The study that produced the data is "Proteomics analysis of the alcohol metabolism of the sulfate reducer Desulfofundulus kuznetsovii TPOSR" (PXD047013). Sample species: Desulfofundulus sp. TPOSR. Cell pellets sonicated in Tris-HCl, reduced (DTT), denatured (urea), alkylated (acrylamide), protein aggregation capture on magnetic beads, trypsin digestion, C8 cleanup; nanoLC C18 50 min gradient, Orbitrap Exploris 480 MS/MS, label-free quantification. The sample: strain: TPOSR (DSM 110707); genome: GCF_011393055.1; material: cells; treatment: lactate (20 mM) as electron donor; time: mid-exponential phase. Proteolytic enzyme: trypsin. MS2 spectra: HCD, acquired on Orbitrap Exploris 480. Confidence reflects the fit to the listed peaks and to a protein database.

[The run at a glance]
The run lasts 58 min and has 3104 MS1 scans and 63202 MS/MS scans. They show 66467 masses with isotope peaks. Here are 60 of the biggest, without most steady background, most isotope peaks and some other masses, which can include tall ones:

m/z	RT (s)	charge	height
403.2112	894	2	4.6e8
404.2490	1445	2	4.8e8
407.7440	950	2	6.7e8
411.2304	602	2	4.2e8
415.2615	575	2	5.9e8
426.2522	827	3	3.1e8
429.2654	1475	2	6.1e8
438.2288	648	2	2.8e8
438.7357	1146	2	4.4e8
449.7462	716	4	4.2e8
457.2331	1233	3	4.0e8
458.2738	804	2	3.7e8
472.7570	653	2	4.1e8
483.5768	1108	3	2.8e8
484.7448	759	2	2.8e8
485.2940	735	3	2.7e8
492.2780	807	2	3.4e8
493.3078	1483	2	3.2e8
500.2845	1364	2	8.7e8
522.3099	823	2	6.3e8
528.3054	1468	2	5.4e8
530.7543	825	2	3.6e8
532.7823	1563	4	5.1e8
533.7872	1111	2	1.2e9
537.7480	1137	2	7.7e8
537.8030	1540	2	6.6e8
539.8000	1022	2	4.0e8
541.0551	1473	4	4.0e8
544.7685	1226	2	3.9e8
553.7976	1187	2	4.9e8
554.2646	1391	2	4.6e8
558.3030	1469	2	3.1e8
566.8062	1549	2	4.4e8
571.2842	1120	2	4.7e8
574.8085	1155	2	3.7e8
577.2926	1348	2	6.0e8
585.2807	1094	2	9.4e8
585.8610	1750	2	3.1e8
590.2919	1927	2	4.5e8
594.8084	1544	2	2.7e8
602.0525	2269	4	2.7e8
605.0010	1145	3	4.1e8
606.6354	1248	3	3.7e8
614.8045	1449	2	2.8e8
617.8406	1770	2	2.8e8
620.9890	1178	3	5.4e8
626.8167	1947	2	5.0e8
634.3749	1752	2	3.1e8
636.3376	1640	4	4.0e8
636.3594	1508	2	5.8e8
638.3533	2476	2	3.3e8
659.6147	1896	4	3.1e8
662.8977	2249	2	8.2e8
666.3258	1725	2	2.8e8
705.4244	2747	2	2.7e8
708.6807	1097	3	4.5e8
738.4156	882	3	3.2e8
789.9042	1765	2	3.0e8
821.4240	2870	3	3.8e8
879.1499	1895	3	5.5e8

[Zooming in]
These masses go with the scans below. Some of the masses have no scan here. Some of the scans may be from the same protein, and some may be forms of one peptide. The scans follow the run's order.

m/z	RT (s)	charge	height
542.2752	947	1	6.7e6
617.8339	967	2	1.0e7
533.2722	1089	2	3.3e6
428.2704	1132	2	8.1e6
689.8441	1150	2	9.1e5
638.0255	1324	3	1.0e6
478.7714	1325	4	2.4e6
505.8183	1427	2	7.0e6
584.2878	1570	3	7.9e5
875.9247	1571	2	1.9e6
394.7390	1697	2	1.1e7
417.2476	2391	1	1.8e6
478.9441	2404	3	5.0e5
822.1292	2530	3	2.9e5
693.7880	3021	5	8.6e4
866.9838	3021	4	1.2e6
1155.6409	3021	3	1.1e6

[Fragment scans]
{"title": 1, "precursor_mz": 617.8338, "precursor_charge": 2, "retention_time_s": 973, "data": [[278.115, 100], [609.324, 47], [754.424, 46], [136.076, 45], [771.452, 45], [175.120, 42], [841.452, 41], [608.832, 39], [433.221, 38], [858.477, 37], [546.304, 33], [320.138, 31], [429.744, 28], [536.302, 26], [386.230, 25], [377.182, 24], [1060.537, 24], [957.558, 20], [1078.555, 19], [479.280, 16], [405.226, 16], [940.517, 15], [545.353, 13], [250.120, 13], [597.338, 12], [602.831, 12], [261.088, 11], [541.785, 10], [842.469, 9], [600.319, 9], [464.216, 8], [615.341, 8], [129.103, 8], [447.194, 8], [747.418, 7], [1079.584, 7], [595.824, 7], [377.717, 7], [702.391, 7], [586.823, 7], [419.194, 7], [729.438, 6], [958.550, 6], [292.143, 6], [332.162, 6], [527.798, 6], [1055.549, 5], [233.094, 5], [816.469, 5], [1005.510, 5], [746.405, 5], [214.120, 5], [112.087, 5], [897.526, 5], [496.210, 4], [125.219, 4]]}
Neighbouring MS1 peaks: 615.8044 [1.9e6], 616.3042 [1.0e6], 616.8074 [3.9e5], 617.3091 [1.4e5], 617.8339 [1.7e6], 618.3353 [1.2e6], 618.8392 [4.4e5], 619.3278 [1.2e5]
ID: YNVSPETIRR
Confidence: 0.99
From: Regulatory protein, gntR family (SAMN02745219_02865, A0A1M6KF79, Desulfofundulus thermosubterraneus)
Peak assignments: R-NH3 immonium 112.087, Y immonium 136.076, y1 175.120, NV internal 214.120, a2 250.120, b2-NH3 261.088, b2 278.115, b3 377.182, y6-NH3(2+) 377.717, y6(2+) 386.230, y7(2+) 429.744, b4-NH3 447.194, b4 464.216, y8(2+) 479.280, y9(2+) 536.302, y4 545.353, PETIR internal 597.338, precursor-H2O(2+) 608.832, precursor-NH3(2+) 609.324, y6-NH3 754.424, y6 771.452, y7-NH3 841.452, y7 858.477, y8-NH3 940.517, y8 957.558, b9 1060.537

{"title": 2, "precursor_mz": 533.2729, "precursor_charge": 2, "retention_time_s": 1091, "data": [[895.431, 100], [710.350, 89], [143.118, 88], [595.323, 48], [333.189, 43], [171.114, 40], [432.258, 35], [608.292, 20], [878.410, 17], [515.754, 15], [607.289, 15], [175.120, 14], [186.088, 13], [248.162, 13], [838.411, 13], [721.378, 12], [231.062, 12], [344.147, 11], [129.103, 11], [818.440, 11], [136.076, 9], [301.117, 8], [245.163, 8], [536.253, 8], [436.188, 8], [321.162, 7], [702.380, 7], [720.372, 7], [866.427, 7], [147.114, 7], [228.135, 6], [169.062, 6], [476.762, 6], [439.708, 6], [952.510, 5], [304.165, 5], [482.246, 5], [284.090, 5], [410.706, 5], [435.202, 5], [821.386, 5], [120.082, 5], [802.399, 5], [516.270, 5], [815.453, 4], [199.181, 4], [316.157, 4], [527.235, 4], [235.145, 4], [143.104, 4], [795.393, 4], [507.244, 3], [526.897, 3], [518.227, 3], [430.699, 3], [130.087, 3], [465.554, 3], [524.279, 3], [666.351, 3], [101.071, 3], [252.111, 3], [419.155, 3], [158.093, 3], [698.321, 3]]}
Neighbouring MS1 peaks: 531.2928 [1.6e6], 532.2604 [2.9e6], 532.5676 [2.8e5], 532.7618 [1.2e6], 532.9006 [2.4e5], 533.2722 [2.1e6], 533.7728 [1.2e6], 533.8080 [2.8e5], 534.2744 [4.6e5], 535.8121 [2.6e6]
ID: GLGQDYVGTR
Confidence: 0.99
From: DUF2148 domain-containing protein (GFC01_03005, A0A6N7IMN8, Desulfofundulus thermobenzoicus)
Peak assignments: Q immonium 101.071, Y immonium 136.076, a2 143.118, y1-NH3 158.093, b2 171.114, y1 175.120, GQ internal 186.088, b3 228.135, GQD internal 301.117, y3 333.189, y7-H2O(2+) 410.706, y4 432.258, y8-NH3(2+) 439.708, y5 595.323, y6 710.350, y7-NH3 821.386, y7 838.411, y8-NH3 878.410, y8 895.431

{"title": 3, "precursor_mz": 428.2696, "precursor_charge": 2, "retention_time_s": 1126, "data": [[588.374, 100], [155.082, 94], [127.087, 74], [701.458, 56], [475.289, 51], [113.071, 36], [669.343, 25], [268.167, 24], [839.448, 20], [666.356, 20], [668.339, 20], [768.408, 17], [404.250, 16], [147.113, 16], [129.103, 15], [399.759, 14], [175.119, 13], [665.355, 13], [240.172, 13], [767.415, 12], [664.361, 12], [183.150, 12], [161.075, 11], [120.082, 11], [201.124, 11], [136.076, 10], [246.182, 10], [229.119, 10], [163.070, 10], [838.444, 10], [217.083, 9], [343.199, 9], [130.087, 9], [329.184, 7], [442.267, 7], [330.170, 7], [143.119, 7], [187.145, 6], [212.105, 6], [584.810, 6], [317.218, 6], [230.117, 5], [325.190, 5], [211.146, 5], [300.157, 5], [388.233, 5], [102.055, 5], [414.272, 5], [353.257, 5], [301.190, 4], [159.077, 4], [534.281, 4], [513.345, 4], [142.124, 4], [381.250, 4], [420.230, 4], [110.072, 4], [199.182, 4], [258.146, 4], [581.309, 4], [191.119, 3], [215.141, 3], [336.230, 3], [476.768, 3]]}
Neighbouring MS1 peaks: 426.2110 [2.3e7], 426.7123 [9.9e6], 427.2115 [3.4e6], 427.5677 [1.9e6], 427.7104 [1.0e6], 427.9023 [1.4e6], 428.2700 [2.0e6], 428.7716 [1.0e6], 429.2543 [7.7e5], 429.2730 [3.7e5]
ID: GPILASAVK
Confidence: 0.99
From: Iron-sulfur cluster carrier protein (SAMN02745219_03435, A0A1M6MHC4, Desulfofundulus thermosubterraneus)
Peak assignments: a2 127.087, y1-H2O 129.103, y1-NH3 130.087, y1 147.113, b2 155.082, AS internal 159.077, PI-CO internal 183.150, PI internal 211.146, ASA-H2O internal 212.105, ASA internal 230.117, a3 240.172, y2 246.182, SAV internal 258.146, b3 268.167, y3 317.218, ASAV internal 329.184, LASA internal 343.199, a4 353.257, b4 381.250, y8(2+) 399.759, y4 404.250, y5 475.289, y6 588.374, y7 701.458

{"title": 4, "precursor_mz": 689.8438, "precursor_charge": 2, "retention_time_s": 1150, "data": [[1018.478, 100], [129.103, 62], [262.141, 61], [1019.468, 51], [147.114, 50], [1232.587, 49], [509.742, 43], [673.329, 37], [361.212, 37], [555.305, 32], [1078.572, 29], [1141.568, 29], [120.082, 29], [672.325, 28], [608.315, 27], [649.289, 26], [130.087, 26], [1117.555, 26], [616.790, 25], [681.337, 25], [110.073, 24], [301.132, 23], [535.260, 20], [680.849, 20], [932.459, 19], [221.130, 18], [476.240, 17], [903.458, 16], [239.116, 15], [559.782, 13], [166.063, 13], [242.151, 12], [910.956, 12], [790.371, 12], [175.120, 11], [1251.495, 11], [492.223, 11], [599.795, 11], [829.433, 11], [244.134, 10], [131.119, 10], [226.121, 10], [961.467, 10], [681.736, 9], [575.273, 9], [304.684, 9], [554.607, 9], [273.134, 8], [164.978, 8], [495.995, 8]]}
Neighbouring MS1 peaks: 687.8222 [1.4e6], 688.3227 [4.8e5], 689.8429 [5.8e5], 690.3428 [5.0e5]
ID: YHGRFELDVDK
Confidence: 0.99
From: NADH-quinone oxidoreductase subunit I (SAMN02745219_02984, A0A1M6KW33, Desulfofundulus thermosubterraneus)
Peak assignments: H immonium 110.073, F immonium 120.082, y1-H2O 129.103, y1-NH3 130.087, y1 147.114, y2-H2O 244.134, y2 262.141, a2 273.134, b2 301.132, y3 361.212, y4 476.240, b8(2+) 509.742, y10-NH3(2+) 599.795, y10(2+) 608.315, b10(2+) 616.790, precursor-H2O(2+) 680.849, precursor-NH3(2+) 681.337, b6 790.371, b7 903.458, b8 1018.478, y9 1078.572, b9 1117.555, b10 1232.587

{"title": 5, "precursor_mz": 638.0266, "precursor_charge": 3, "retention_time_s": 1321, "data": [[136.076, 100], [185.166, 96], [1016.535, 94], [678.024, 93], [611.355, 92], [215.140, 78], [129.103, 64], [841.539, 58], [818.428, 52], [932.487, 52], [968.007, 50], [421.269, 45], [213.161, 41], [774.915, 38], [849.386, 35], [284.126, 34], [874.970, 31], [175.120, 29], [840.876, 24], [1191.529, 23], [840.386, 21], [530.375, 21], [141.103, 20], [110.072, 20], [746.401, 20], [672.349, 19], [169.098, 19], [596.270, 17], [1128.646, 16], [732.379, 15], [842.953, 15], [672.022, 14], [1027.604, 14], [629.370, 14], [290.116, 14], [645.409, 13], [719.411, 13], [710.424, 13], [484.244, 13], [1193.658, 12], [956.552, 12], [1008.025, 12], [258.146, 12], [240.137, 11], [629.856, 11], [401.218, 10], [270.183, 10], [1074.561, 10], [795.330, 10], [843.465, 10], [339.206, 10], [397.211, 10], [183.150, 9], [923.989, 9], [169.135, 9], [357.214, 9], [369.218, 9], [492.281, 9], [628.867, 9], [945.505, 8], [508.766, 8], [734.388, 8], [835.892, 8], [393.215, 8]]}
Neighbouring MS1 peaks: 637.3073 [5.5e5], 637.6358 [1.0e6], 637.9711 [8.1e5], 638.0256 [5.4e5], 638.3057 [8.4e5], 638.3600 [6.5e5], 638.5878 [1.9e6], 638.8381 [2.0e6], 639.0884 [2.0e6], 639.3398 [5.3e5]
ID: KVTVQYPEEKVPLPER
Confidence: 0.99
From: NADH-quinone oxidoreductase subunit I (SAMN02745219_02984, A0A1M6KW33, Desulfofundulus thermosubterraneus)
Peak assignments: Y immonium 136.076, y1 175.120, y3 401.218, y5 611.355, y6 710.424, b6 719.411, y12-NH3(2+) 734.388, y14(2+) 842.953, b8 945.505, b9 1074.561, y10 1193.658

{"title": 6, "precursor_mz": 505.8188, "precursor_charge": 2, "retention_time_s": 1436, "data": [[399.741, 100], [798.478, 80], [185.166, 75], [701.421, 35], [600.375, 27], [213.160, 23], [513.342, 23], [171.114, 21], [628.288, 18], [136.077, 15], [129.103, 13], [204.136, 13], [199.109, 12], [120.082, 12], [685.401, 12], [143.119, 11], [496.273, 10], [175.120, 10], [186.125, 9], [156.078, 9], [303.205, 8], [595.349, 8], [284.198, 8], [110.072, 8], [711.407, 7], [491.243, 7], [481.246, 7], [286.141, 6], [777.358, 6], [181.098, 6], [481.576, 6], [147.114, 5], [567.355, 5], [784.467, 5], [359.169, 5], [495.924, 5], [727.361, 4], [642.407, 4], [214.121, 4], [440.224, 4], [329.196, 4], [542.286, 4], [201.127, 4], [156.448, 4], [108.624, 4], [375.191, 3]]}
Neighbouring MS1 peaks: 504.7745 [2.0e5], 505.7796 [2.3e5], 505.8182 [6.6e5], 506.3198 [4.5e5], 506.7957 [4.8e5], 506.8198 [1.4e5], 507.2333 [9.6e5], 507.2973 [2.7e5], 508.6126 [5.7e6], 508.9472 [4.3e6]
ID: VLPTSPLVGK
Confidence: 0.99
From: Regulatory protein, gntR family (SAMN02745219_02865, A0A1M6KF79, Desulfofundulus thermosubterraneus)
Peak assignments: y1-H2O 129.103, y1 147.114, PT-CO internal 171.114, PT-H2O internal 181.098, a2 185.166, y2-H2O 186.125, PT internal 199.109, y2 204.136, b2 213.160, PTS internal 286.141, y3 303.205, y8(2+) 399.741, y5 513.342, a6 567.355, b6 595.349, y6 600.375, y7 701.421, y8 798.478

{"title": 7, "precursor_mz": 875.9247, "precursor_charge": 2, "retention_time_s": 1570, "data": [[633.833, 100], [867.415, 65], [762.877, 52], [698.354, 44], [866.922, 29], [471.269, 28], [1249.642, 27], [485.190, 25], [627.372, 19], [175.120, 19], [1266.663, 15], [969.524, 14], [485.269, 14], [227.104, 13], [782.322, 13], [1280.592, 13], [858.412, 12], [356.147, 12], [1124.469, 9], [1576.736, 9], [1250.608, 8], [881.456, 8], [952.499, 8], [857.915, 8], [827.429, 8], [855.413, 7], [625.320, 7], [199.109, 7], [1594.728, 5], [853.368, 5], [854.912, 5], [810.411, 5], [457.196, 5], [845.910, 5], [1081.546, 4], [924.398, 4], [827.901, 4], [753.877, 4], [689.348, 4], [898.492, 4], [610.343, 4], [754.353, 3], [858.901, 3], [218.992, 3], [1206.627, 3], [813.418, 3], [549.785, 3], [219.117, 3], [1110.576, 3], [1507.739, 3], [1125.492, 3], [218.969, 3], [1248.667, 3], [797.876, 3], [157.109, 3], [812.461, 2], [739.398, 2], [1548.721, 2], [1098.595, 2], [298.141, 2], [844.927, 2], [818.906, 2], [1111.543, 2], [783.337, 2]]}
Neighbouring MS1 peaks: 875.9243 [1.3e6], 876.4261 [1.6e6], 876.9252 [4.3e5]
ID: PEEEPAEAAAERPAGAR
Confidence: 0.99
From: NADH-quinone oxidoreductase subunit I (SAMN02745219_02984, A0A1M6KW33, Desulfofundulus thermosubterraneus)
Peak assignments: y1-H2O 157.109, y1 175.120, a2 199.109, b2 227.104, EPA internal 298.141, b3 356.147, a4 457.196, y5 471.269, b4 485.190, y10(2+) 485.269, y11(2+) 549.785, y6-NH3 610.343, y13-NH3(2+) 625.320, y6 627.372, y13(2+) 633.833, y14-H2O(2+) 689.348, y14(2+) 698.354, y7-NH3 739.398, y15-H2O(2+) 753.877, y15-NH3(2+) 754.353, y15(2+) 762.877, b7 782.322, b8 853.368, precursor-H2O(2+) 866.922, precursor-NH3(2+) 867.415, y9-NH3 881.456, y9 898.492, b9 924.398, y10-NH3 952.499, y10 969.524, y11-NH3 1081.546, b11 1124.469, y13-H2O 1248.667, y13-NH3 1249.642, y13 1266.663, b12 1280.592, y15-NH3 1507.739, b16 1576.736

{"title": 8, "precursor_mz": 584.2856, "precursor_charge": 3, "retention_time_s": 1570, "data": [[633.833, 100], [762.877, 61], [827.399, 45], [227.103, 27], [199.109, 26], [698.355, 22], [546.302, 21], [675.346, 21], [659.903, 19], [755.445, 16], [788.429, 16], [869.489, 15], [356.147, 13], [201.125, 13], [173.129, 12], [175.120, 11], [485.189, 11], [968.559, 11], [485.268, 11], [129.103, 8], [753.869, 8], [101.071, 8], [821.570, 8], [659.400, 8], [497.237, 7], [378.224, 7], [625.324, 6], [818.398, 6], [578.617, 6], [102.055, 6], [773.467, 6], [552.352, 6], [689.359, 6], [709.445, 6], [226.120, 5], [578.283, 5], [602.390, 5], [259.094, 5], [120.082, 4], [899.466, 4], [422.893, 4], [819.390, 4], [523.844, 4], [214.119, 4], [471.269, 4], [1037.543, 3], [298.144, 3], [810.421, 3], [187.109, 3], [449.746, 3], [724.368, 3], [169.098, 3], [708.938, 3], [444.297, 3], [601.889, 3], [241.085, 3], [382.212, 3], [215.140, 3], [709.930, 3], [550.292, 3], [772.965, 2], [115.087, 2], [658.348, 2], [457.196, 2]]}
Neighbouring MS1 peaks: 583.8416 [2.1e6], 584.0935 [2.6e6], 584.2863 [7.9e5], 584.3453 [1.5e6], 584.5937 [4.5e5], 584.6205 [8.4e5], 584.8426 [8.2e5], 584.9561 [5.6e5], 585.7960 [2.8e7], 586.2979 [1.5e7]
The same neutral mass as scan 7, in a different charge state and at about the same time. Shared peaks include that scan's b3, b4, y1, y5, y10(2+), y13(2+), y14(2+) and y15(2+).
ID: PEEEPAEAAAERPAGAR
Confidence: 0.99
From: NADH-quinone oxidoreductase subunit I (SAMN02745219_02984, A0A1M6KW33, Desulfofundulus thermosubterraneus)
Peak assignments: E immonium 102.055, PA internal 169.098, y1 175.120, a2 199.109, AAA internal 214.119, PAG internal 226.120, b2 227.103, EE-H2O internal 241.085, EE internal 259.094, EPA internal 298.144, b3 356.147, y9(2+) 449.746, a4 457.196, y5 471.269, b4 485.189, y10(2+) 485.268, precursor-H2O(3+) 578.283, precursor-H2O(3+)+i 578.617, y13-NH3(2+) 625.324, y13(2+) 633.833, y14(2+) 698.355, y15-H2O(2+) 753.869, y15(2+) 762.877, y8-NH3 810.421, y16-H2O(2+) 818.398, y16(2+) 827.399

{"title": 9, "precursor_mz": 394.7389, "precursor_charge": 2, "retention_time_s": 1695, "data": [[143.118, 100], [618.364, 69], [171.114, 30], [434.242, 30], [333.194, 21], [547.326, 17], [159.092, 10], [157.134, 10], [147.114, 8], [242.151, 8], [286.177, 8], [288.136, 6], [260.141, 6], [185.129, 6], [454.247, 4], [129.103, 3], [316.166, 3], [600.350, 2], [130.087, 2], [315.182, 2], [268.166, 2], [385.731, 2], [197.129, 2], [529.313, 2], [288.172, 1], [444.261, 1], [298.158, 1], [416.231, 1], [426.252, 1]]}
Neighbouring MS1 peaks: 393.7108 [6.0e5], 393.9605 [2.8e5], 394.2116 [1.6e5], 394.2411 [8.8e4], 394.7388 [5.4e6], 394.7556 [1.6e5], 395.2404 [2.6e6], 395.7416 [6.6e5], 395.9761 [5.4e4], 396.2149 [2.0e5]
ID: GLAITWK
Confidence: 0.90
From: NADH-quinone oxidoreductase subunit I (SAMN02745219_02984, A0A1M6KW33, Desulfofundulus thermosubterraneus)
Peak assignments: y1-H2O 129.103, y1-NH3 130.087, a2 143.118, y1 147.114, LA-CO internal 157.134, W immonium 159.092, b2 171.114, LA internal 185.129, b3 242.151, TW-CO internal 260.141, AIT-H2O internal 268.166, AIT internal 286.177, TW internal 288.136, y2-H2O 315.182, y2-NH3 316.166, y2 333.194, precursor-H2O(2+) 385.731, y3-H2O 416.231, y3 434.242, y4-H2O 529.313, y4 547.326, y5-H2O 600.350, y5 618.364

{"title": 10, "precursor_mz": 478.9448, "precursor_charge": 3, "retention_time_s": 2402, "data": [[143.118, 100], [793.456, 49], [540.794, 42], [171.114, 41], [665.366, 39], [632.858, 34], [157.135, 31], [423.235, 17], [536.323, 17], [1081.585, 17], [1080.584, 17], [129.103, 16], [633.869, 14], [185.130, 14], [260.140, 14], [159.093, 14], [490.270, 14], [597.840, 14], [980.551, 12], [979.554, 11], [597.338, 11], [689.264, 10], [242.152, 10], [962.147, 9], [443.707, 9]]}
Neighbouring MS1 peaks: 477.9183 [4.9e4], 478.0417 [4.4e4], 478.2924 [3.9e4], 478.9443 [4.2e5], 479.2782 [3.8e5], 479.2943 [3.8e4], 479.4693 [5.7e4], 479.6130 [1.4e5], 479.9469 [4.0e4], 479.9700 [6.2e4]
Relative to scan 9, the neutral mass is about 646.35 Da heavier. The peaks in common include scan 9's b2 and b3. Shifted by that mass: scan 9's y1 to 793.456 (y6 here), y2 to 979.554 (y7 here), y3 to 1080.584 (y8 here).
ID: GLAITWKELFTR
Confidence: 0.99
From: NADH-quinone oxidoreductase subunit I (SAMN02745219_02984, A0A1M6KW33, Desulfofundulus thermosubterraneus)
Peak assignments: a2 143.118, LA-CO internal 157.135, W immonium 159.093, b2 171.114, LA internal 185.130, b3 242.152, y3 423.235, y7(2+) 490.270, y4 536.323, y8(2+) 540.794, y9(2+) 597.338, y9(2+)+i 597.840, y10(2+) 632.858, y5 665.366, y6 793.456, y7 979.554, y7+i 980.551, y8 1080.584, y8+i 1081.585

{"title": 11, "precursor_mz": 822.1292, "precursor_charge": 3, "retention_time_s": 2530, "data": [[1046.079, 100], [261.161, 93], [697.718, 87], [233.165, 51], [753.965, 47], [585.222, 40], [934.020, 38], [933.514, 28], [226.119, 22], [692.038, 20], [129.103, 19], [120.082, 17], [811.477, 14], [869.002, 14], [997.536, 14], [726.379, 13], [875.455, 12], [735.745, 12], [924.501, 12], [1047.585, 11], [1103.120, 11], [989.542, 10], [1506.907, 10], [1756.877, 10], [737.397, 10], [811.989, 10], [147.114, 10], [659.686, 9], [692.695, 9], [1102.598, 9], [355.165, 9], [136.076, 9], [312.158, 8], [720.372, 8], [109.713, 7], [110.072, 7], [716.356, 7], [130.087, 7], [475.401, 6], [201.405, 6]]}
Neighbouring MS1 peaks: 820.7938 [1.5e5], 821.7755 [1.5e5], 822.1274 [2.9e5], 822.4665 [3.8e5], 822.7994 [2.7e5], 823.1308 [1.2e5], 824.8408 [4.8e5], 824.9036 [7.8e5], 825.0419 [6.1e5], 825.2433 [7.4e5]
ID: LFLPQEDDPVIWRGPILASAVK
Confidence: 0.90
From: Iron-sulfur cluster carrier protein (SAMN02745219_03435, A0A1M6MHC4, Desulfofundulus thermosubterraneus)
Peak assignments: F immonium 120.082, y1-H2O 129.103, y1-NH3 130.087, y1 147.114, PQ internal 226.119, a2 233.165, b2 261.161, DPV internal 312.158, PQE internal 355.165, PQEDD internal 585.222, y19(3+) 697.718, y14(2+) 753.965, y15(2+) 811.477, y16(2+) 869.002, y17-H2O(2+) 924.501, y17(2+) 933.514, y17(2+)+i 934.020, y18(2+) 997.536, y19(2+) 1046.079, y20(2+) 1102.598, y14 1506.907

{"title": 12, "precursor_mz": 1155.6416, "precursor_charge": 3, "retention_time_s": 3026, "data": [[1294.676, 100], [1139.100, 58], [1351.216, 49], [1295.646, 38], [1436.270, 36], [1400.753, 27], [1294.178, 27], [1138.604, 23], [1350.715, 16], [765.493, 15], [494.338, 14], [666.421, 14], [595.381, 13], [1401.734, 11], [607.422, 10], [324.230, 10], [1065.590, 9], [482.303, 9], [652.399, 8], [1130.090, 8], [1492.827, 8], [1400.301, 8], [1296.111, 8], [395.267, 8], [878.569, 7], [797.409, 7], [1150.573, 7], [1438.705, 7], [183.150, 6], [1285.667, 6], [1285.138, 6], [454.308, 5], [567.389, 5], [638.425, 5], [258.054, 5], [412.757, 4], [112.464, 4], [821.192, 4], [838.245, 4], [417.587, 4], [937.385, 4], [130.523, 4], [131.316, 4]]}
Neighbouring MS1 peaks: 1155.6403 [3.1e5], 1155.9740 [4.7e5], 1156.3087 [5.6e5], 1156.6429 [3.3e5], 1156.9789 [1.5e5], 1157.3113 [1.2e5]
ID: TGLPLLAVLPVDPELAKLADAGRIEDYEGTSLK
Confidence: 0.90
From: Iron-sulfur cluster carrier protein (SAMN02745219_03435, A0A1M6MHC4, Desulfofundulus thermosubterraneus)
Peak assignments: LPL internal 324.230, PLLA internal 395.267, a5 454.308, b5 482.303, PLLAV internal 494.338, a6 567.389, b6 595.381, PLLAVL internal 607.422, a7 638.425, b7 666.421, b8 765.493, y7 797.409, b9 878.569, y21-NH3(2+) 1130.090, y21(2+) 1138.604, y21(2+)+i 1139.100, y24-H2O(2+) 1285.138, y24-NH3(2+) 1285.667, y24(2+) 1294.178, y25(2+) 1350.715, y25(2+)+i 1351.216, y13 1438.705

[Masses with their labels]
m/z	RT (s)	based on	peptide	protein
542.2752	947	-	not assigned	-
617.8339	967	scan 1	YNVSPETIRR	Regulatory protein, gntR family (A0A1M6KF79)
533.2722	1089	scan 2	GLGQDYVGTR	DUF2148 domain-containing protein (A0A6N7IMN8)
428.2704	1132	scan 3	GPILASAVK	Iron-sulfur cluster carrier protein (A0A1M6MHC4)
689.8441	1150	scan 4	YHGRFELDVDK	NADH-quinone oxidoreductase subunit I (A0A1M6KW33)
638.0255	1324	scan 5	KVTVQYPEEKVPLPER	NADH-quinone oxidoreductase subunit I (A0A1M6KW33)
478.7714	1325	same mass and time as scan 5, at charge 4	KVTVQYPEEKVPLPER	NADH-quinone oxidoreductase subunit I (A0A1M6KW33)
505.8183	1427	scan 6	VLPTSPLVGK	Regulatory protein, gntR family (A0A1M6KF79)
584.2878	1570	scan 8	PEEEPAEAAAERPAGAR	NADH-quinone oxidoreductase subunit I (A0A1M6KW33)
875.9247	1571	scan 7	PEEEPAEAAAERPAGAR	NADH-quinone oxidoreductase subunit I (A0A1M6KW33)
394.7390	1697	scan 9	GLAITWK	NADH-quinone oxidoreductase subunit I (A0A1M6KW33)
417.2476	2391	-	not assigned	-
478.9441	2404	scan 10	GLAITWKELFTR	NADH-quinone oxidoreductase subunit I (A0A1M6KW33)
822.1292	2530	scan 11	LFLPQEDDPVIWRGPILASAVK	Iron-sulfur cluster carrier protein (A0A1M6MHC4)
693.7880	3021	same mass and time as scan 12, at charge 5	TGLPLLAVLPVDPELAKLADAGRIEDYEGTSLK	Iron-sulfur cluster carrier protein (A0A1M6MHC4)
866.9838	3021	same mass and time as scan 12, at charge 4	TGLPLLAVLPVDPELAKLADAGRIEDYEGTSLK	Iron-sulfur cluster carrier protein (A0A1M6MHC4)
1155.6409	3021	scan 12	TGLPLLAVLPVDPELAKLADAGRIEDYEGTSLK	Iron-sulfur cluster carrier protein (A0A1M6MHC4)

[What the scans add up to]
- Scans 1 and 6: 2 peptides of Regulatory protein, gntR family (SAMN02745219_02865, A0A1M6KF79, Desulfofundulus thermosubterraneus). These scans cover residues 44-53 and 140-149 of its 212 residues.
- Scans 3, 11 and 12: 3 peptides of Iron-sulfur cluster carrier protein (SAMN02745219_03435, A0A1M6MHC4, Desulfofundulus thermosubterraneus). These scans cover residues 114-135 and 235-267 of its 283 residues.
- Scans 4, 5, 7, 8, 9 and 10: 5 peptides of NADH-quinone oxidoreductase subunit I (SAMN02745219_02984, A0A1M6KW33, Desulfofundulus thermosubterraneus). These scans cover residues 9-47 and 131-147 of its 165 residues.